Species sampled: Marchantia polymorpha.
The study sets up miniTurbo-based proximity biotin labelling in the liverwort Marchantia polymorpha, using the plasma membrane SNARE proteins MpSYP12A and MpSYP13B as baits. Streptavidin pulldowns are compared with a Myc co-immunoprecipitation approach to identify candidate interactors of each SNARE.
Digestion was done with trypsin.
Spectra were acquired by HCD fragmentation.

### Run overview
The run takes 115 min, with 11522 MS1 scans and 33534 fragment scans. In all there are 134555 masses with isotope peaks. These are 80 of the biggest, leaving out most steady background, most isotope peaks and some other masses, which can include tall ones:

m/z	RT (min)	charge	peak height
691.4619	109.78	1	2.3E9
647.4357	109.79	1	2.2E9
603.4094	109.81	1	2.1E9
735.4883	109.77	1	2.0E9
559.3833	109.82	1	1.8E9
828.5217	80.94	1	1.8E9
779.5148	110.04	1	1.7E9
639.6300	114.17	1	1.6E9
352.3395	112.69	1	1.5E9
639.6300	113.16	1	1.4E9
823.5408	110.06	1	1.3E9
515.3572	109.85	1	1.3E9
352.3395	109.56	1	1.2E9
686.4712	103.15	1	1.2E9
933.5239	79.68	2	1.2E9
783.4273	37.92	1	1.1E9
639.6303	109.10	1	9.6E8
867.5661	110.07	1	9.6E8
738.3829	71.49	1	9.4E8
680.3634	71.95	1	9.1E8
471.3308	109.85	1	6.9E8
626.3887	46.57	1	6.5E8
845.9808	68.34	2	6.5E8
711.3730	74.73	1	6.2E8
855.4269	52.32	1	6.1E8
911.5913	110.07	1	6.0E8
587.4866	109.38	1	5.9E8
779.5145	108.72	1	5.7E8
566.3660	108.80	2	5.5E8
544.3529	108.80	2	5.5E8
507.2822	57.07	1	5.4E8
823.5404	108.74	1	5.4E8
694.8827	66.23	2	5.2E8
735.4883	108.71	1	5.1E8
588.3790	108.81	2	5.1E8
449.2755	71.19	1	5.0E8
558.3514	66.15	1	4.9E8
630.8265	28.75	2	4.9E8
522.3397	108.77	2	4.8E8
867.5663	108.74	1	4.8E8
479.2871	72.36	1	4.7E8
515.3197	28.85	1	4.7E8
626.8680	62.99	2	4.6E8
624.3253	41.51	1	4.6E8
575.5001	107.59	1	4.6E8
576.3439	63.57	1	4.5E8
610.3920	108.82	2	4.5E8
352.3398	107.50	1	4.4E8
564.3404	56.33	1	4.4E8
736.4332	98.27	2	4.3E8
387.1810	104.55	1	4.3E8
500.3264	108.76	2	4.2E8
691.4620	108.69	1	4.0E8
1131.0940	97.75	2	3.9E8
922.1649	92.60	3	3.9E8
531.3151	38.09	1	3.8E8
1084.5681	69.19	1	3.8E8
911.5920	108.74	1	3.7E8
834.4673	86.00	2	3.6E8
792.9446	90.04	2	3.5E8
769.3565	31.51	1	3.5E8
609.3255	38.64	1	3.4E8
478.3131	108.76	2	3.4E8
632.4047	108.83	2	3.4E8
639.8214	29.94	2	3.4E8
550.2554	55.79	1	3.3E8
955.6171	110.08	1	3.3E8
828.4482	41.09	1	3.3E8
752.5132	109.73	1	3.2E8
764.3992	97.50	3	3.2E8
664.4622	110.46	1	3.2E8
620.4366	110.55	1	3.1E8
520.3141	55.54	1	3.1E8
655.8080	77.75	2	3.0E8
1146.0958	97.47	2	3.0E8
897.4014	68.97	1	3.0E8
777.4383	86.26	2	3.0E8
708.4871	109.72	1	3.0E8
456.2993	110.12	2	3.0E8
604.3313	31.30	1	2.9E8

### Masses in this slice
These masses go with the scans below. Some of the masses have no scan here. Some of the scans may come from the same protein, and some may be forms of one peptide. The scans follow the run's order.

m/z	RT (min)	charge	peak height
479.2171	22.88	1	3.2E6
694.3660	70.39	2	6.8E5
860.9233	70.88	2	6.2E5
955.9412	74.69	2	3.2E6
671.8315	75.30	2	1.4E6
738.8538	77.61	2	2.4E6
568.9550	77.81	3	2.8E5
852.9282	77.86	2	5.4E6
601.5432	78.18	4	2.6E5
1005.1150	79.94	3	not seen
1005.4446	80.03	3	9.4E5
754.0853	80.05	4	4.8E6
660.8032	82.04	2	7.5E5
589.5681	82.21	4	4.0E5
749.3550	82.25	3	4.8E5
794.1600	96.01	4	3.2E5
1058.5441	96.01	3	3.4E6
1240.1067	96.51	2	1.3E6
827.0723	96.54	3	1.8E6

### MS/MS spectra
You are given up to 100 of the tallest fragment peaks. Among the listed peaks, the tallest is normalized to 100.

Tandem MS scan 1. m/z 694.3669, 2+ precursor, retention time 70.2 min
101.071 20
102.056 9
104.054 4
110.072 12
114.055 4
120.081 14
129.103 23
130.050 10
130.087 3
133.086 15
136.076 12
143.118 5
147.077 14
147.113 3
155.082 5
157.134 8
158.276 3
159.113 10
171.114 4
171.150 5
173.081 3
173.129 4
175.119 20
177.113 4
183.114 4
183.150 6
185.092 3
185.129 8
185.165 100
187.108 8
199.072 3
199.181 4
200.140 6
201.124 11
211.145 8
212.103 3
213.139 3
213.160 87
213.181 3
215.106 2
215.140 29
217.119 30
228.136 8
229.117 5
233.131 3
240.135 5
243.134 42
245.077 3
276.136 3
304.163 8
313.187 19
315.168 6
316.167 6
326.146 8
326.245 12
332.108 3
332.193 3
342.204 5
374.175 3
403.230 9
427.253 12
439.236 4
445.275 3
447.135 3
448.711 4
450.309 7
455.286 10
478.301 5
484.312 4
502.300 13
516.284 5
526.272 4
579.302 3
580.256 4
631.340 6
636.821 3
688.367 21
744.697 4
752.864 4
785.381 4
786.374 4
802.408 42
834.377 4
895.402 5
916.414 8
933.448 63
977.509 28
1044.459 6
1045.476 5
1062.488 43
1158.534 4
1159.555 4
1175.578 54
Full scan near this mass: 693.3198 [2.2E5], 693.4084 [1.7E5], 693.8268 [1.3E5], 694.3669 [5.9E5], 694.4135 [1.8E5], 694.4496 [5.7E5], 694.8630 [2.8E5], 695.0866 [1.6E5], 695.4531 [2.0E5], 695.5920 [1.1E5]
Peaks accounted for: 102.056: immonium E; 104.054: immonium M; 175.119: y1; 185.165: a2; 201.124: int. EV-CO; 213.160: b2; 215.140: int. LE-CO; 229.117: int. EV; 243.134: int. LE; 304.163: y2; 326.245: b3; 342.204: int. VLE; 374.175: int. LEM; 403.230: y3; 455.286: b4; 502.300: y4; 631.340: y5; 688.367: y6; 785.381: y7-NH3; 802.408: y7; 916.414: y8-NH3; 933.448: y8; 1045.476: y9-NH3; 1062.488: y9; 1175.578: y10
Candidates:
- LVLEMNGEVVER [99%]
Source protein: NADH dehydrogenase [ubiquinone] iron-sulfur protein 2 (AXG93_3036s1170, A0A176W783)

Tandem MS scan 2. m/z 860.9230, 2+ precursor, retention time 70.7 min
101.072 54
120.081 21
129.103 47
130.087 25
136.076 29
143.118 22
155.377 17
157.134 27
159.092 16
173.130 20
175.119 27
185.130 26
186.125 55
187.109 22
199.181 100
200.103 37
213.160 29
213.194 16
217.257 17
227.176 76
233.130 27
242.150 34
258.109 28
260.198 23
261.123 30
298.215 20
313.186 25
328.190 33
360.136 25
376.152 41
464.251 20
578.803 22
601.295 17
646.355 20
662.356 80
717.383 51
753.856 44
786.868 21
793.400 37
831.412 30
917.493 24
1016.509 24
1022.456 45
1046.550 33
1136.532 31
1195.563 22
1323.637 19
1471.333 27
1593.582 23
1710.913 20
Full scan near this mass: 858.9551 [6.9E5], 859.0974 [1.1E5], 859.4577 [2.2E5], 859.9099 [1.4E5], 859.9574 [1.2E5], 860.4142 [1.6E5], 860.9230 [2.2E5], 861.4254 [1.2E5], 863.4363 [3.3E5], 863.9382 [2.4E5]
Peaks accounted for: 101.072: immonium Q; 129.103: y1-H2O; 130.087: y1-NH3; 199.181: a2; 227.176: b2; 260.198: y2; 298.215: b3; 313.186: int. IAQ; 360.136: int. AQC(cam); 464.251: y4; 662.356: y6; 793.400: y7; 1022.456: y9
Candidates:
- IIAQC(cam)LNDMPTGM(ox)IK [98%]
Source protein: NADH dehydrogenase [ubiquinone] iron-sulfur protein 2 (AXG93_3036s1170, A0A176W783)

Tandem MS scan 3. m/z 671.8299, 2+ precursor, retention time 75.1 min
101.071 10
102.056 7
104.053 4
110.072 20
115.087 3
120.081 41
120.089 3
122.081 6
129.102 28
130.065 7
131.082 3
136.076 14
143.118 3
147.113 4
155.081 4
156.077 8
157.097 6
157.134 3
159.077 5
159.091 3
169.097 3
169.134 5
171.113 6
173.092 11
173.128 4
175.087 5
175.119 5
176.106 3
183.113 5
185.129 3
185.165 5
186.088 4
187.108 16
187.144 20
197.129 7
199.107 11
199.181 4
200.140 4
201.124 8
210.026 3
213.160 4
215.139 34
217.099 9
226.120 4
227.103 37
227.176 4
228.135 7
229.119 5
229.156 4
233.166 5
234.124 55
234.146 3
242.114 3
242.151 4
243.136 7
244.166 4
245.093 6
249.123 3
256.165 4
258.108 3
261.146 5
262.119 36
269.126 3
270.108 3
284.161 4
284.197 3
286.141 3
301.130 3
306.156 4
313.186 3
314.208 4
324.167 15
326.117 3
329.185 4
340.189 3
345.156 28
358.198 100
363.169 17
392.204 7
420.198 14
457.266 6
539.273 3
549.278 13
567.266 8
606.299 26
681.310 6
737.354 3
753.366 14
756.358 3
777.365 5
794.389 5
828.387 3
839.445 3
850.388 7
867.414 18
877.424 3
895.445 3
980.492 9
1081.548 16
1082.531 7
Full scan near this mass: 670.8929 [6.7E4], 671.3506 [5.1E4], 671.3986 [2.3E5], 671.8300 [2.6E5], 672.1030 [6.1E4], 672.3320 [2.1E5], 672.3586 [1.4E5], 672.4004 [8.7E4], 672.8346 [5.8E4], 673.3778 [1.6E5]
Peaks accounted for: 101.071: immonium Q; 110.072: immonium H; 120.081: immonium F; 169.097: y2-H2O; 187.108: y2; 234.124: a2; 245.093: b2-NH3; 262.119: b2; 306.156: y3-H2O; 324.167: y3; 329.185: int. TLN; 345.156: b3-H2O; 363.169: b3; 420.198: int. GPQH; 549.278: y5; 606.299: y6; 737.354: b6; 753.366: y7; 777.365: b7-NH3; 794.389: b7; 850.388: y8-NH3; 867.414: y8; 980.492: y9; 1081.548: y10
Candidates:
- NFTLNFGPQHPA [99%]
Source protein: NADH dehydrogenase [ubiquinone] iron-sulfur protein 2 (AXG93_3036s1170, A0A176W783)

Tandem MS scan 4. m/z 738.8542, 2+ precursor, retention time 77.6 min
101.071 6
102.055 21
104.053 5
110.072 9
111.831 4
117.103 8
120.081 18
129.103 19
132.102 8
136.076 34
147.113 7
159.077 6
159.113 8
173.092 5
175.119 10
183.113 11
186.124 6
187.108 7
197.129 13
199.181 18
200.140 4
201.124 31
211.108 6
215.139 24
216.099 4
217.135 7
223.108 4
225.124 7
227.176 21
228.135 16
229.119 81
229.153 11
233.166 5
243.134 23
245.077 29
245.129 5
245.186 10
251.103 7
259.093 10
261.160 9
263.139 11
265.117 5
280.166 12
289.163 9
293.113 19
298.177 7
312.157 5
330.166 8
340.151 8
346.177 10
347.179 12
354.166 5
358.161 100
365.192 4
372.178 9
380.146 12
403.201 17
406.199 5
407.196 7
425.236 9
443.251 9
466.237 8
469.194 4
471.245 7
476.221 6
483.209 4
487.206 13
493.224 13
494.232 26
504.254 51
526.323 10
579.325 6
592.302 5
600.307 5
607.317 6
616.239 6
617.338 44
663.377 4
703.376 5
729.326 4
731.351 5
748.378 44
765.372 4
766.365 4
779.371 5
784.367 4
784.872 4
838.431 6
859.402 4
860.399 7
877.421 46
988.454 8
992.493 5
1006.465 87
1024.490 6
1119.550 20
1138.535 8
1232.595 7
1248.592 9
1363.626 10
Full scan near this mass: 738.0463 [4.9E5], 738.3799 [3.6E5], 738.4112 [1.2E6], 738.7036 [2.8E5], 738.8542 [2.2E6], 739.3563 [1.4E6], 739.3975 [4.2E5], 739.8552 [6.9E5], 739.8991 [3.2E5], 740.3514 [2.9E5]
Peaks accounted for: 102.055: immonium E; 104.053: immonium M; 175.119: y1; 197.129: int. LT-H2O; 201.124: a2; 211.108: b2-H2O; 215.139: int. LT; 216.099: int. TN; 225.124: int. EI-H2O; 229.119: b2; 243.134: int. EI; 245.077: int. DE; 259.093: int. EE; 289.163: y2; 330.166: a3; 340.151: b3-H2O; 346.177: int. MLT; 354.166: int. EIE-H2O; 358.161: b3; 372.178: int. EIE; 403.201: y3; 443.251: a4; 471.245: b4; 487.206: int. DEIE; 504.254: y4; 600.307: y5-NH3; 617.338: y5; 729.326: b6; 731.351: y6-NH3; 748.378: y6; 860.399: y7-NH3; 877.421: y7; 988.454: y8-H2O; 1006.465: y8; 1119.550: y9; 1248.592: y10; 1363.626: y11
Candidates:
- IDEIEEMLTNNR [99%]
Source protein: NADH dehydrogenase [ubiquinone] iron-sulfur protein 2 (AXG93_3036s1170, A0A176W783)

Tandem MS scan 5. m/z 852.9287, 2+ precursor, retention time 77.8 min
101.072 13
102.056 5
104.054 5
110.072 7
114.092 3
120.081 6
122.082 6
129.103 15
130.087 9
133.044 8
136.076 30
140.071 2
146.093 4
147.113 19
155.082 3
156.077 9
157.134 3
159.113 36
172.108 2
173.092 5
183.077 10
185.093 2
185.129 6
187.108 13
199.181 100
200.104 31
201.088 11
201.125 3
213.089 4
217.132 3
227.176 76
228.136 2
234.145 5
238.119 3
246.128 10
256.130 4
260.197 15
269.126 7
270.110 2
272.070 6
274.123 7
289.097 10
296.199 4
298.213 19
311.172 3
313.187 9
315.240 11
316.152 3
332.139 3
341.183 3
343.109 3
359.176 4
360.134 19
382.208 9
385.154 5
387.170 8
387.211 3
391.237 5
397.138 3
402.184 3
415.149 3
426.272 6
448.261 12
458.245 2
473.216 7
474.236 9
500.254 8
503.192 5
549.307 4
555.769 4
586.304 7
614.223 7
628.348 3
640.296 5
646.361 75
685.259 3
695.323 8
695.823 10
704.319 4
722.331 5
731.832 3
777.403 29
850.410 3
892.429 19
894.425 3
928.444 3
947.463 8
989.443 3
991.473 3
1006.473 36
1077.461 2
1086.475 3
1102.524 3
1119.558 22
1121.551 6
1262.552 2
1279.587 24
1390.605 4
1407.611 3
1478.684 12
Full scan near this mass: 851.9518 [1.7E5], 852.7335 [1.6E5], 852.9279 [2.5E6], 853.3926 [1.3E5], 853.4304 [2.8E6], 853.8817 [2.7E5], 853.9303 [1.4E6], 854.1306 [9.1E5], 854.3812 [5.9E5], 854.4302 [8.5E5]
Against scan 2, this peptide measures about 15.99 Da lighter. Shared peaks include scan 2's b2, b3 and y2. Moved by the same mass: that scan's y4 to 448.261, y6 to 646.361, y7 to 777.403, y9 to 1006.473.
Peaks accounted for: 101.072: immonium Q; 104.054: immonium M; 129.103: y1-H2O; 130.087: y1-NH3; 133.044: immonium C(cam); 147.113: y1; 157.134: int. IA-CO; 172.108: int. AQ-CO; 185.129: int. IA; 199.181: a2; 200.104: int. AQ; 227.176: b2; 228.136: int. LN; 238.119: int. PTG-H2O; 246.128: int. C(cam)L-CO; 256.130: int. PTG; 260.197: y2; 274.123: int. C(cam)L; 289.097: int. QC(cam); 298.213: b3; 313.187: int. IAQ; 360.134: int. AQC(cam); 387.170: int. MPTG; 391.237: y3; 402.184: int. QC(cam)L; 426.272: b4; 448.261: y4; 473.216: int. IAQC(cam); 500.254: int. PTGMI; 503.192: int. C(cam)LND; 549.307: y5; 586.304: b5; 628.348: y6-H2O; 640.296: y11++; 646.361: y6; 695.323: y12-H2O++; 695.823: y12-H2O++ isotope; 777.403: y7; 892.429: y8; 989.443: y9-NH3; 1006.473: y9; 1102.524: y10-NH3; 1119.558: y10; 1262.552: y11-NH3; 1279.587: y11; 1478.684: y13
Candidates:
- IIAQC(cam)LNDMPTGMIK [99%]
Source protein: NADH dehydrogenase [ubiquinone] iron-sulfur protein 2 (AXG93_3036s1170, A0A176W783)

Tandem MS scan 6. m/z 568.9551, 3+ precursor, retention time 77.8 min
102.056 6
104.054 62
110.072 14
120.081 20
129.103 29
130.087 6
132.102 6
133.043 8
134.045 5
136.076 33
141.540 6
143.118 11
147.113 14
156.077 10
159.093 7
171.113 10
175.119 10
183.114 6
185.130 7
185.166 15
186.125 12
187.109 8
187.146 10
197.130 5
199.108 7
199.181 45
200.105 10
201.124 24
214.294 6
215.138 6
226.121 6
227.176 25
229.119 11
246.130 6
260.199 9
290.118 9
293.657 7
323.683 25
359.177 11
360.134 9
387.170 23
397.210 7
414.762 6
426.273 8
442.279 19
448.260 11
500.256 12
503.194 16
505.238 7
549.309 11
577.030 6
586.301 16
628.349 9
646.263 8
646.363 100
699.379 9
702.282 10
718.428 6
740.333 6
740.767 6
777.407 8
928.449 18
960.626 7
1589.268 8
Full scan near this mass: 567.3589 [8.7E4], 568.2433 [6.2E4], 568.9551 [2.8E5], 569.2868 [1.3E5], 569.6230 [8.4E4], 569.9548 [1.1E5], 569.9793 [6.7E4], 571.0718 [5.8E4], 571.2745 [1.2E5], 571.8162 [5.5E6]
The same neutral mass as scan 5, at another charge and at about the same time. The peaks in common include that scan's b4, b5, y1, y2, y4, y5, y6 and y7.
Peaks accounted for: 104.054: immonium M; 129.103: y1-H2O; 130.087: y1-NH3; 133.043: immonium C(cam); 147.113: y1; 171.113: int. PT-CO; 185.130: int. IA; 199.108: int. PT; 199.181: a2; 200.105: int. AQ; 227.176: b2; 260.199: y2; 290.118: int. TGM; 323.683: y6++; 360.134: int. AQC(cam); 387.170: int. MPTG; 426.273: b4; 448.260: y4; 500.256: int. PTGMI; 503.194: int. C(cam)LND; 549.309: y5; 586.301: b5; 628.349: y6-H2O; 646.363: y6; 699.379: b6; 777.407: y7; 928.449: b8
Candidates:
- IIAQC(cam)LNDMPTGMIK [99%]
Source protein: NADH dehydrogenase [ubiquinone] iron-sulfur protein 2 (AXG93_3036s1170, A0A176W783)

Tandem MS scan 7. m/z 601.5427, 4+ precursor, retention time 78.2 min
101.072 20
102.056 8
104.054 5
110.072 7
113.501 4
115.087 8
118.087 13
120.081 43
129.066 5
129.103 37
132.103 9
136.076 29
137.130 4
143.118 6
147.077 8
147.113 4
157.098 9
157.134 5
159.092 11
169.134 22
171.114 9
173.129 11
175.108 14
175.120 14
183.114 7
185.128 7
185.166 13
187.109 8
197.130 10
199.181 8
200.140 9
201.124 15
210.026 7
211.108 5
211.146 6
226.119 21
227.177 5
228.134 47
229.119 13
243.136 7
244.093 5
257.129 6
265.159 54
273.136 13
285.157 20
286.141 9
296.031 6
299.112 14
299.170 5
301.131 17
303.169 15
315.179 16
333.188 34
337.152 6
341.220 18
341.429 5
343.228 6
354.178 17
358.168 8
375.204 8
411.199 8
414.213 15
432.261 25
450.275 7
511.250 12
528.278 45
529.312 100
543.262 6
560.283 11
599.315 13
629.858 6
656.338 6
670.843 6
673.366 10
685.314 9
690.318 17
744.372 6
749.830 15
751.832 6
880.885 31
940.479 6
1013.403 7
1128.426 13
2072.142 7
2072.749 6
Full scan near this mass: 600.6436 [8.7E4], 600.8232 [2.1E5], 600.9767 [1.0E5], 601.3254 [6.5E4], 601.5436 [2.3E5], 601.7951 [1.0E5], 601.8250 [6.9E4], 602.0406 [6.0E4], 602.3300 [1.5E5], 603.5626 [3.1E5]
Peaks accounted for: 102.056: immonium E; 120.081: immonium F; 136.076: immonium Y; 175.120: y1; 265.159: y5++; 315.179: b3; 333.188: y3; 337.152: b6-NH3++; 432.261: y4; 529.312: y5; 685.314: b11++; 690.318: b6; 749.830: b12++; 880.885: b14++; 1013.403: b8; 1128.426: b9
Candidates:
- RASPYDC(cam)YDKLEFDIPVGTR picked at isotope +1 [99%]
Source protein: NADH dehydrogenase [ubiquinone] iron-sulfur protein 2 (AXG93_3036s1170, A0A176W783)

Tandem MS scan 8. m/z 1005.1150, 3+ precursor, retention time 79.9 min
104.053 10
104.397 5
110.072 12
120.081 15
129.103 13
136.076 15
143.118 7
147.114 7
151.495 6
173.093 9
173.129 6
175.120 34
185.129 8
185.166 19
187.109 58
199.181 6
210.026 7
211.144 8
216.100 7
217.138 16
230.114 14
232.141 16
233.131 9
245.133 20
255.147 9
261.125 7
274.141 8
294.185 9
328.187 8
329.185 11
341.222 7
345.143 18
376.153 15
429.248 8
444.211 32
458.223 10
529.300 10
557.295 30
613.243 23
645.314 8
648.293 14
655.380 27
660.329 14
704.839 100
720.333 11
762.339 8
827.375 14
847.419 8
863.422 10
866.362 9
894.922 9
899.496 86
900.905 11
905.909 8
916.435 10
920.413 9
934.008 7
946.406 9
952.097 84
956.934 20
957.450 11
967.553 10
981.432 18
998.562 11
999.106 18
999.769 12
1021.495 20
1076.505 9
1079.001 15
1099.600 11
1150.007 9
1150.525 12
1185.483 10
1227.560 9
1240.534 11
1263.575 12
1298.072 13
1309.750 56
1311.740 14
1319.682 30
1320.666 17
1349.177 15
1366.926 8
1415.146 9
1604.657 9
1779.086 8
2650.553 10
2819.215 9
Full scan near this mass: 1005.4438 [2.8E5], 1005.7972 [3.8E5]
Peaks accounted for: 120.081: immonium F; 136.076: immonium Y; 175.120: y1; 376.153: int. PYD; 613.243: y4; 648.293: y11++; 704.839: y12++; 762.339: y13++; 827.375: y14-NH3++; 956.934: y16++; 957.450: b16++; 999.106: parent-NH3+++; 1604.657: b13
Candidates:
- ASPYDC(cam)YDKLEFDIPVGTRGDC(cam)YDR picked at isotope +1 [90%]
Source protein: NADH dehydrogenase [ubiquinone] iron-sulfur protein 2 (AXG93_3036s1170, A0A176W783)

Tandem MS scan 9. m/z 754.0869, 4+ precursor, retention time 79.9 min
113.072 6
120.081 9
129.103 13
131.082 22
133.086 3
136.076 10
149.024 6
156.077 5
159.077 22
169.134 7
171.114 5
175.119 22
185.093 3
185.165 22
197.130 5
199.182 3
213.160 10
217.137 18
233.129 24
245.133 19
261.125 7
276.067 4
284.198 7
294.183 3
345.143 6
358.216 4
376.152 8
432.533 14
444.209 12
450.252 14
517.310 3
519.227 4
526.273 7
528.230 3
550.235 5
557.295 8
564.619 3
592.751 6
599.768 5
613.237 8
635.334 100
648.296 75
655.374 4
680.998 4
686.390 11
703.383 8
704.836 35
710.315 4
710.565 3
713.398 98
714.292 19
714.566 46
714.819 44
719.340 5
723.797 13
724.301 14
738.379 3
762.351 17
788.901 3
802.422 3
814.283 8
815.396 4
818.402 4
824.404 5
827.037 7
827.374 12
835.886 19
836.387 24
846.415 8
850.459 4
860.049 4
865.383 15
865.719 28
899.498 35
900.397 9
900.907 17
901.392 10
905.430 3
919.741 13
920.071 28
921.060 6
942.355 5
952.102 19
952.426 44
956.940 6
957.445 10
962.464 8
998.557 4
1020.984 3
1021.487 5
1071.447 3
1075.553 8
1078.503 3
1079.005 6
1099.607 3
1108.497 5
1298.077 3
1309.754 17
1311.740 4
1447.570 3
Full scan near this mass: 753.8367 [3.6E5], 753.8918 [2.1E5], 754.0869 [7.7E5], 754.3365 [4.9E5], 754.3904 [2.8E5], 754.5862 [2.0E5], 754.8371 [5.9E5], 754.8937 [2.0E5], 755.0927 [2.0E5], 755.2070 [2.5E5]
Peaks accounted for: 120.081: immonium F; 131.082: a2; 136.076: immonium Y; 159.077: b2; 175.119: y1; 376.152: int. PYD; 432.533: y11+++; 550.235: y9++; 599.768: y10++; 613.237: y4; 648.296: y11++; 680.998: y17+++; 704.836: y12++; 719.340: y18+++; 762.351: y13++; 827.037: y20+++; 827.374: y14-NH3++; 835.886: y14++; 836.387: y14++ isotope; 865.383: y21+++; 865.719: y21+++ isotope; 900.397: y15++; 900.907: y15++ isotope; 919.741: y22+++; 920.071: y22+++ isotope; 952.102: y23+++; 956.940: y16++; 957.445: b16++; 1020.984: y17++; 1021.487: y17++ isotope; 1078.503: y18++; 1079.005: y18++ isotope
Candidates:
- ASPYDC(cam)YDKLEFDIPVGTRGDC(cam)YDR picked at isotope +1 [99%]
Source protein: NADH dehydrogenase [ubiquinone] iron-sulfur protein 2 (AXG93_3036s1170, A0A176W783)

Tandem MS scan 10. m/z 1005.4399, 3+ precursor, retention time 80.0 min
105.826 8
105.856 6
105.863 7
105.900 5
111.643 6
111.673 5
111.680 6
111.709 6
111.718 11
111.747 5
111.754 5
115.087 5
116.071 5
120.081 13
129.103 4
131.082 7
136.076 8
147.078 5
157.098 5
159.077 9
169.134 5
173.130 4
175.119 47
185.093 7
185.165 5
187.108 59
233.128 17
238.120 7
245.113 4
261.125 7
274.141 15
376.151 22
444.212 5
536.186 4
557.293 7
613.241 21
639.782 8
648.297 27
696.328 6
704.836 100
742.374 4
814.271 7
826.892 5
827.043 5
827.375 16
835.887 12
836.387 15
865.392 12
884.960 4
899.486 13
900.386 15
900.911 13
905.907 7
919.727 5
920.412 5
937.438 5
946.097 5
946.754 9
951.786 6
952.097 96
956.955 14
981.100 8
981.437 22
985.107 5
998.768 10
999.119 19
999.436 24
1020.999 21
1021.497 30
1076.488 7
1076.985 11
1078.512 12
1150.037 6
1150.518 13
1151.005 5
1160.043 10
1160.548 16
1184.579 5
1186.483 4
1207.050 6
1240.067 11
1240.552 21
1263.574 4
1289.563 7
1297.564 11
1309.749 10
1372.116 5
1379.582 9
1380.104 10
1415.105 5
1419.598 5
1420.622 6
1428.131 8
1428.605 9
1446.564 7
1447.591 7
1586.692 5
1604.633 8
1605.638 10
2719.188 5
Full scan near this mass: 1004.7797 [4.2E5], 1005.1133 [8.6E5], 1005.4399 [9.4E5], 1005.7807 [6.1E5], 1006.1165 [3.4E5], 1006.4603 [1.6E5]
Peaks accounted for: 120.081: immonium F; 131.082: a2; 136.076: immonium Y; 159.077: b2; 175.119: y1; 238.120: b3-H2O; 376.151: int. PYD; 536.186: int. PYDC(cam); 613.241: y4; 639.782: y11-NH3++; 648.297: y11++; 696.328: y12-NH3++; 704.836: y12++; 814.271: int. PYDC(cam)YD; 826.892: y14-H2O++; 827.375: y14-NH3++; 835.887: y14++; 836.387: y14++ isotope; 956.955: y16++; 981.100: y24+++; 981.437: y24+++ isotope; 998.768: parent-H2O+++; 999.119: parent-NH3+++; 1020.999: y17++; 1021.497: y17++ isotope; 1078.512: y18++; 1160.043: y19++; 1160.548: y19++ isotope; 1240.067: y20++; 1297.564: y21++; 1419.598: b24++
Candidates:
- ASPYDC(cam)YDKLEFDIPVGTRGDC(cam)YDR picked at isotope +2 [90%]
Source protein: NADH dehydrogenase [ubiquinone] iron-sulfur protein 2 (AXG93_3036s1170, A0A176W783)

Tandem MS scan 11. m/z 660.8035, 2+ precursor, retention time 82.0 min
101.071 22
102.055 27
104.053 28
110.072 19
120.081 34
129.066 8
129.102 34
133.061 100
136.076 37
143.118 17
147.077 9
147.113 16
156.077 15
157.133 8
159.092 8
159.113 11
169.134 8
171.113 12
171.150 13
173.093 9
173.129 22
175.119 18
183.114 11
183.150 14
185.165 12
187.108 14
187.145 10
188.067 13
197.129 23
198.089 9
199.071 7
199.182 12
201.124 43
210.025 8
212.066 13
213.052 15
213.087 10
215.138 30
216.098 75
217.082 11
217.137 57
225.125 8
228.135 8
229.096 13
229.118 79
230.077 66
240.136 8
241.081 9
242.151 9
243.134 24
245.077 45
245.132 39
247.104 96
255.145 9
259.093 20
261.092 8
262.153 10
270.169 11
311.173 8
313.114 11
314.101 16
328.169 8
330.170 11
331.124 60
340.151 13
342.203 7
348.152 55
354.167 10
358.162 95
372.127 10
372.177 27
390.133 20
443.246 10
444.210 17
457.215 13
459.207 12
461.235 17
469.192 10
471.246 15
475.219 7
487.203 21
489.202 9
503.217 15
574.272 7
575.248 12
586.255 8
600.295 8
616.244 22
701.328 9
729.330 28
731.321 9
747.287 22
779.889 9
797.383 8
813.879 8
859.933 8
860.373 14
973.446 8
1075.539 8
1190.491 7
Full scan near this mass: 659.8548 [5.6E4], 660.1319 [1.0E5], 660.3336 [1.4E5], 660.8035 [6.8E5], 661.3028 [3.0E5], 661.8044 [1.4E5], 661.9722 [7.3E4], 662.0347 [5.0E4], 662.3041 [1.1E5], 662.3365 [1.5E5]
Relative to scan 4, the neutral mass is about 156.10 Da lighter. Shared peaks include scan 4's b2, b3, b4 and b6. Shifted by that mass: that scan's y2 to 133.061 (y1 here), y3 to 247.104 (y2 here), y4 to 348.152 (y3 here), y5 to 461.235 (y4 here).
Peaks accounted for: 102.055: immonium E; 104.053: immonium M; 133.061: y1; 201.124: a2; 229.096: y2-H2O; 229.118: b2; 230.077: y2-NH3; 247.104: y2; 330.170: a3; 331.124: y3-NH3; 340.151: b3-H2O; 348.152: y3; 354.167: int. EIE-H2O; 358.162: b3; 372.177: int. EIE; 390.133: int. EEM; 444.210: y4-NH3; 461.235: y4; 471.246: b4; 475.219: int. EMLT; 487.203: int. DEIE; 503.217: int. IEEM; 574.272: y5-H2O; 575.248: y5-NH3; 600.295: b5; 729.330: b6; 860.373: b7; 973.446: b8; 1190.491: y10-NH3
Candidates:
- IDEIEEMLTNN [99%]
Source protein: NADH dehydrogenase [ubiquinone] iron-sulfur protein 2 (AXG93_3036s1170, A0A176W783)

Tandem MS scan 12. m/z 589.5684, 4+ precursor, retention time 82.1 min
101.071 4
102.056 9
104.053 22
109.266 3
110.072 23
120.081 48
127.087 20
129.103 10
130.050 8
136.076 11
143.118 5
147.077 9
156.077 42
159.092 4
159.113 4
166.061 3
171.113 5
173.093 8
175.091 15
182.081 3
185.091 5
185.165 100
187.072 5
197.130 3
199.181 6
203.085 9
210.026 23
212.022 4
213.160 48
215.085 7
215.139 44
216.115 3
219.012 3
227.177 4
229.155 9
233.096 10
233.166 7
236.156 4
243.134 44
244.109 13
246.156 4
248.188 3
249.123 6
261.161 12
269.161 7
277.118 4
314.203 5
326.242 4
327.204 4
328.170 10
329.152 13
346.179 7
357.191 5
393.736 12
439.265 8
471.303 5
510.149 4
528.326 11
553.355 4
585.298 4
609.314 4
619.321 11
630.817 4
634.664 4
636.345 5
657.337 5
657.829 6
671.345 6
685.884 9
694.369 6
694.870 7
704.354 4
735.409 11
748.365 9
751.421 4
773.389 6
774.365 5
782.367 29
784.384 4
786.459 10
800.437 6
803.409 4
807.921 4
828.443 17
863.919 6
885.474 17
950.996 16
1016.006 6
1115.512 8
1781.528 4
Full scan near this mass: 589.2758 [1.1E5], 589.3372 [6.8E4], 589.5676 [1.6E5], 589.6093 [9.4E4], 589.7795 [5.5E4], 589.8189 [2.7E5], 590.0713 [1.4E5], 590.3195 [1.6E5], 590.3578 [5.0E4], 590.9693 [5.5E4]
Peaks accounted for: 102.056: immonium E; 104.053: immonium M; 110.072: immonium H; 156.077: y1; 185.165: a2; 213.160: b2; 269.161: y2; 326.242: b3; 357.191: int. ERA; 393.736: y7++; 439.265: y4; 636.345: y11++; 685.884: y12++; 735.409: y13++; 786.459: y7; 828.443: y15++; 885.474: y16++; 950.996: y17++
Candidates:
- LVLEMNGEVVERAEPHIGLLH [99%]
Source protein: NADH dehydrogenase [ubiquinone] iron-sulfur protein 2 (AXG93_3036s1170, A0A176W783)

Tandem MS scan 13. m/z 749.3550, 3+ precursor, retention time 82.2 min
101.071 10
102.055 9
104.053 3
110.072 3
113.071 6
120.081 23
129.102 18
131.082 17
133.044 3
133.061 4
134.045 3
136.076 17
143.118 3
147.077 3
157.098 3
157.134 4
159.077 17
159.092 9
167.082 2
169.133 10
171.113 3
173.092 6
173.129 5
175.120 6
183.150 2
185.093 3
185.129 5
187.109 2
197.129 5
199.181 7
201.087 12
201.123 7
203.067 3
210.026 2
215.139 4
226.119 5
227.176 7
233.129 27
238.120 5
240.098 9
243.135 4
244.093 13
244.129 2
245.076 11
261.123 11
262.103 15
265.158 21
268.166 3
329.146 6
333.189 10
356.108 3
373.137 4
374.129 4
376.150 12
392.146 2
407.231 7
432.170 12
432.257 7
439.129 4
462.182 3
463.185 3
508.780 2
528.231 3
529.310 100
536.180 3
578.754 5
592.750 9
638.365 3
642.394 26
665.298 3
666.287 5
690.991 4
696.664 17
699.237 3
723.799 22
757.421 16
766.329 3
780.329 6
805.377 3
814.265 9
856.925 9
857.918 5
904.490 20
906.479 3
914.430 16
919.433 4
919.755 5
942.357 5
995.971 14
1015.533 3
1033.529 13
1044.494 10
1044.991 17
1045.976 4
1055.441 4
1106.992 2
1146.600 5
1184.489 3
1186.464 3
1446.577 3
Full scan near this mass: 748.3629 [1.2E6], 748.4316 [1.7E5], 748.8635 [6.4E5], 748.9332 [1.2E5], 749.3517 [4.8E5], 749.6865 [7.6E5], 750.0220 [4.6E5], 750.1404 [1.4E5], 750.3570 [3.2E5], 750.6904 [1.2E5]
Peaks accounted for: 102.055: immonium E; 120.081: immonium F; 129.102: int. VG-CO; 131.082: a2; 133.044: immonium C(cam); 136.076: immonium Y; 157.098: int. VG; 159.077: b2; 167.082: int. SP-H2O; 169.133: int. PV-CO; 175.120: y1; 185.093: int. SP; 197.129: int. PV; 215.139: int. LE-CO; 233.129: int. PY-CO; 238.120: b3-H2O; 243.135: int. LE; 244.129: int. DK; 261.123: int. PY; 265.158: y5++; 333.189: y3; 376.150: int. PYD; 392.146: int. EFD; 432.257: y4; 439.129: int. YDC(cam); 463.185: int. SPYD; 529.310: y5; 536.180: int. PYDC(cam); 642.394: y6; 696.664: y17+++; 757.421: y7; 856.925: y14++; 904.490: y8; 914.430: y15++; 995.971: y16++; 1015.533: y9-H2O; 1033.529: y9; 1044.494: y17++; 1044.991: y17++ isotope
Candidates:
- ASPYDC(cam)YDKLEFDIPVGTR [99%]
Source protein: NADH dehydrogenase [ubiquinone] iron-sulfur protein 2 (AXG93_3036s1170, A0A176W783)

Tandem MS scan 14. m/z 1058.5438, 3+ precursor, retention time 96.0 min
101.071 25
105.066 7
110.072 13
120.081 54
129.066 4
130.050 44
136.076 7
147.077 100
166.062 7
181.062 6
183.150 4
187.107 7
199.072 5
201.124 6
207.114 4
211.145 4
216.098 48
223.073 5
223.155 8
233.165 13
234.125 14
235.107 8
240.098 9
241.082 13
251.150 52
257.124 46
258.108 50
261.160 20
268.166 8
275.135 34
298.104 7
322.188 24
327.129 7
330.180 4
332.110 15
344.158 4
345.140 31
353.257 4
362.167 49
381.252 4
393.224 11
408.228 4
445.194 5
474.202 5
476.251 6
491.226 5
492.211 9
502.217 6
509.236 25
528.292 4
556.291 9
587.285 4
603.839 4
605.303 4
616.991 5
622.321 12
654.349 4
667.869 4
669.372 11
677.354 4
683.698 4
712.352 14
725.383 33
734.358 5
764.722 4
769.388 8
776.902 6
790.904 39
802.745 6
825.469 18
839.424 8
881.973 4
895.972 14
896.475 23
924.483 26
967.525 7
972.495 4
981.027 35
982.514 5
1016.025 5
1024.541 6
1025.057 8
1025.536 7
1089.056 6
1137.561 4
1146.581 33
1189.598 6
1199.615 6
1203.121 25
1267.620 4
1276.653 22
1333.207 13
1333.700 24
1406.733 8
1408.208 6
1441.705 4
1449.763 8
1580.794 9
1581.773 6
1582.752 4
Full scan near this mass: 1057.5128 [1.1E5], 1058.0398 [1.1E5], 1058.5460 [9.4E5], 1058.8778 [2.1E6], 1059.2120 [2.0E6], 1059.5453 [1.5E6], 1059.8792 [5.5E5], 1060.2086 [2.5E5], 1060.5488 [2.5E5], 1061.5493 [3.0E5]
Peaks accounted for: 101.071: immonium Q; 110.072: immonium H; 120.081: immonium F; 129.066: y1-H2O; 130.050: y1-NH3; 136.076: immonium Y; 147.077: y1; 183.150: int. PL-CO; 201.124: int. LS; 207.114: int. AY-CO; 211.145: int. PL; 216.098: int. SQ; 223.155: a2; 233.165: int. IF-CO; 235.107: int. AY; 251.150: b2; 257.124: y2-H2O; 258.108: y2-NH3; 261.160: int. IF; 268.166: int. PLG; 275.135: y2; 322.188: b3; 332.110: int. SED; 344.158: y3-H2O; 345.140: y3-NH3; 362.167: y3; 381.252: int. PLGL; 393.224: b4; 408.228: int. FLF; 445.194: int. LSED; 476.251: int. LFSQ; 491.226: y4-H2O; 492.211: y4-NH3; 509.236: y4; 528.292: a5; 556.291: b5; 603.839: b12++; 622.321: y5; 667.869: b13++; 669.372: b6; 725.383: b14++; 769.388: y6; 790.904: b15++; 825.469: b7; 839.424: b16++; 895.972: b17++; 896.475: b17++ isotope; 924.483: b18++; 981.027: b19++; 1016.025: b20-NH3++; 1024.541: b20++; 1089.056: b21++; 1137.561: b22-H2O++; 1146.581: b22++; 1203.121: b23++; 1276.653: b24++; 1406.733: b26++; 1449.763: b14; 1580.794: b15
Candidates:
- LHAAYIRPGGVAQDMPLGLSEDIFLFSQQ [99%]
Source protein: NADH dehydrogenase [ubiquinone] iron-sulfur protein 2 (AXG93_3036s1170, A0A176W783)

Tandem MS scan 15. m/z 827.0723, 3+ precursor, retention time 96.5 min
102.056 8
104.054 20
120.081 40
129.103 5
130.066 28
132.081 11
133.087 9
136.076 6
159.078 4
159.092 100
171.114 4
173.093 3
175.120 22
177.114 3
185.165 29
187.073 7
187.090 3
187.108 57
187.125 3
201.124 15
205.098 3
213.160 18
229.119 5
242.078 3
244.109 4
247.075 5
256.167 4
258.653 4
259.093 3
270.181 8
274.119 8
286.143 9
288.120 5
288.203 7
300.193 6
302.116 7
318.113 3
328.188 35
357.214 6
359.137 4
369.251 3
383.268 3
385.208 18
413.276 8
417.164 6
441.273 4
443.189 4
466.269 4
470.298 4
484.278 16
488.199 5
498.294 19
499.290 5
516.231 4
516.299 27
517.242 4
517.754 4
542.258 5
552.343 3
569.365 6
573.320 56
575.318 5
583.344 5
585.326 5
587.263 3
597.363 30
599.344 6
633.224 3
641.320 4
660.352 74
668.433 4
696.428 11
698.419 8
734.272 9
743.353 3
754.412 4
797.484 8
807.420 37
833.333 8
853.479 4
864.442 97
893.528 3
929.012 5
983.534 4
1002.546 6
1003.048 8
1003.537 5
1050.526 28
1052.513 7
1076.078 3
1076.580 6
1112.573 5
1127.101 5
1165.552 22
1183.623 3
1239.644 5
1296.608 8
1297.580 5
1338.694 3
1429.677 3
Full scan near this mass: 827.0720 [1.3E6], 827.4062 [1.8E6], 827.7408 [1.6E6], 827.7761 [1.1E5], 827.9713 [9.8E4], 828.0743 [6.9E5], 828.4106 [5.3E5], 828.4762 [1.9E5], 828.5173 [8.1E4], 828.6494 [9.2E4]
Peaks accounted for: 102.056: immonium E; 104.054: immonium M; 120.081: immonium F; 159.078: int. TG; 159.092: immonium W; 171.114: int. IG; 175.120: y1; 185.165: a2; 187.073: int. GE; 201.124: int. VT; 205.098: int. GF; 213.160: b2; 229.119: int. DI; 244.109: int. WG; 247.075: int. MD; 256.167: int. GVV; 258.653: y4++; 259.093: int. EE; 270.181: int. IGV; 274.119: int. DW-CO; 286.143: int. DIG; 288.120: int. TGE; 288.203: y2; 300.193: a3; 302.116: int. DW; 318.113: int. AMD; 328.188: b3; 357.214: int. GVVT; 359.137: int. DWG; 369.251: int. IGVV; 385.208: int. VDIG; 413.276: a4; 417.164: int. TGEE; 441.273: b4; 470.298: a5; 498.294: b5; 516.299: y4; 569.365: a6; 573.320: y5; 597.363: b6; 660.352: y6; 668.433: a7; 696.428: b7; 797.484: b8; 807.420: y7; 864.442: y8; 1050.526: y9; 1165.552: y10; 1183.623: b12
Candidates:
- LVDIGVVTGEEAMDWGFSGPMLR [99%]
Source protein: NADH dehydrogenase [ubiquinone] iron-sulfur protein 2 (AXG93_3036s1170, A0A176W783)

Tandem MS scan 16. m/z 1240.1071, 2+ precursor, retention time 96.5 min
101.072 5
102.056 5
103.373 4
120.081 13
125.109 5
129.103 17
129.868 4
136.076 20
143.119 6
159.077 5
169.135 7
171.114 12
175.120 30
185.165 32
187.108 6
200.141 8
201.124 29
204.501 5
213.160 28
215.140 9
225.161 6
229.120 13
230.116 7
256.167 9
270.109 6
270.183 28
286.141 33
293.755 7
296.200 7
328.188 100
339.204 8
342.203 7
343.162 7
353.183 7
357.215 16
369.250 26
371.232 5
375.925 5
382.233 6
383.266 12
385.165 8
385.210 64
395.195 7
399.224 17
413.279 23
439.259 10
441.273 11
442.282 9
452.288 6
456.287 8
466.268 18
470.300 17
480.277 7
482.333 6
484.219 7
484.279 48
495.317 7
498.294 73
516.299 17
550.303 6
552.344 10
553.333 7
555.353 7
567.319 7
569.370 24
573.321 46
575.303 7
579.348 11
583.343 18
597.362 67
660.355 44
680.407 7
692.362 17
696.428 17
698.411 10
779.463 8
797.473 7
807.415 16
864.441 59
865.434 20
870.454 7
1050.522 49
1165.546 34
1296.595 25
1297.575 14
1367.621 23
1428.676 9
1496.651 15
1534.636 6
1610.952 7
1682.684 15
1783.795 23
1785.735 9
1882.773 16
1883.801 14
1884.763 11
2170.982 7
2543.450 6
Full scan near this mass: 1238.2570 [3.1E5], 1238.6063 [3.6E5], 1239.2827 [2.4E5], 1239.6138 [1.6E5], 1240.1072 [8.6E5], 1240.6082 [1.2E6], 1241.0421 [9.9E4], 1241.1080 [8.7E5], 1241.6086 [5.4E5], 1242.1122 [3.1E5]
Same neutral mass as scan 15, in a different charge state and at about the same time. The peaks in common include that scan's y1, y4, y5, y6, y7, y8, y9 and y10.
Peaks accounted for: 102.056: immonium E; 120.081: immonium F; 143.119: int. IG-CO; 159.077: int. TG; 171.114: int. IG; 175.120: y1; 185.165: a2; 201.124: int. VT; 213.160: b2; 229.120: int. DI; 256.167: int. GVV; 270.183: int. IGV; 286.141: int. DIG; 328.188: b3; 357.215: int. GVVT; 369.250: int. IGVV; 385.210: int. VDIG; 413.279: a4; 441.273: b4; 470.300: a5; 480.277: b5-H2O; 498.294: b5; 516.299: y4; 569.370: a6; 573.321: y5; 579.348: b6-H2O; 597.362: b6; 660.355: y6; 696.428: b7; 779.463: b8-H2O; 797.473: b8; 807.415: y7; 864.441: y8; 1050.522: y9; 1165.546: y10; 1296.595: y11; 1367.621: y12; 1496.651: y13; 1783.795: y16
Candidates:
- LVDIGVVTGEEAMDWGFSGPMLR [99%]
Source protein: NADH dehydrogenase [ubiquinone] iron-sulfur protein 2 (AXG93_3036s1170, A0A176W783)

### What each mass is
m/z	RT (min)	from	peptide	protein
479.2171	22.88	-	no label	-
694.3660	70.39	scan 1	LVLEMNGEVVER	NADH dehydrogenase [ubiquinone] iron-sulfur protein 2 (A0A176W783)
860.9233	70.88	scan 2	IIAQC(cam)LNDMPTGM(ox)IK	NADH dehydrogenase [ubiquinone] iron-sulfur protein 2 (A0A176W783)
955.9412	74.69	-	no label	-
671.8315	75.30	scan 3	NFTLNFGPQHPA	NADH dehydrogenase [ubiquinone] iron-sulfur protein 2 (A0A176W783)
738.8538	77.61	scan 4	IDEIEEMLTNNR	NADH dehydrogenase [ubiquinone] iron-sulfur protein 2 (A0A176W783)
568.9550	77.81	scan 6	IIAQC(cam)LNDMPTGMIK	NADH dehydrogenase [ubiquinone] iron-sulfur protein 2 (A0A176W783)
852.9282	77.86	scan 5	IIAQC(cam)LNDMPTGMIK	NADH dehydrogenase [ubiquinone] iron-sulfur protein 2 (A0A176W783)
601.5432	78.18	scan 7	RASPYDC(cam)YDKLEFDIPVGTR picked at isotope +1	NADH dehydrogenase [ubiquinone] iron-sulfur protein 2 (A0A176W783)
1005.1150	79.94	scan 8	ASPYDC(cam)YDKLEFDIPVGTRGDC(cam)YDR picked at isotope +1	NADH dehydrogenase [ubiquinone] iron-sulfur protein 2 (A0A176W783)
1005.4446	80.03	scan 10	ASPYDC(cam)YDKLEFDIPVGTRGDC(cam)YDR picked at isotope +2	NADH dehydrogenase [ubiquinone] iron-sulfur protein 2 (A0A176W783)
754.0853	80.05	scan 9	ASPYDC(cam)YDKLEFDIPVGTRGDC(cam)YDR picked at isotope +1	NADH dehydrogenase [ubiquinone] iron-sulfur protein 2 (A0A176W783)
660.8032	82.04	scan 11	IDEIEEMLTNN	NADH dehydrogenase [ubiquinone] iron-sulfur protein 2 (A0A176W783)
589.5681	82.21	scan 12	LVLEMNGEVVERAEPHIGLLH	NADH dehydrogenase [ubiquinone] iron-sulfur protein 2 (A0A176W783)
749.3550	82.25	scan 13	ASPYDC(cam)YDKLEFDIPVGTR	NADH dehydrogenase [ubiquinone] iron-sulfur protein 2 (A0A176W783)
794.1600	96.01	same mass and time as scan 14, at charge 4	LHAAYIRPGGVAQDMPLGLSEDIFLFSQQ	NADH dehydrogenase [ubiquinone] iron-sulfur protein 2 (A0A176W783)
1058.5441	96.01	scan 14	LHAAYIRPGGVAQDMPLGLSEDIFLFSQQ	NADH dehydrogenase [ubiquinone] iron-sulfur protein 2 (A0A176W783)
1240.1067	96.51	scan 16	LVDIGVVTGEEAMDWGFSGPMLR	NADH dehydrogenase [ubiquinone] iron-sulfur protein 2 (A0A176W783)
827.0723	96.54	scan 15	LVDIGVVTGEEAMDWGFSGPMLR	NADH dehydrogenase [ubiquinone] iron-sulfur protein 2 (A0A176W783)

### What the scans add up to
- Scans 1, 2, 3, 4, 5, 6, 7, 8, 9, 10, 11, 12, 13, 14, 15 and 16: 11 peptides of NADH dehydrogenase [ubiquinone] iron-sulfur protein 2 (AXG93_3036s1170, A0A176W783). These scans cover residues 84-95, 102-122, 227-255, 260-271, 277-299, 309-334 and 348-362 of its 468 residues.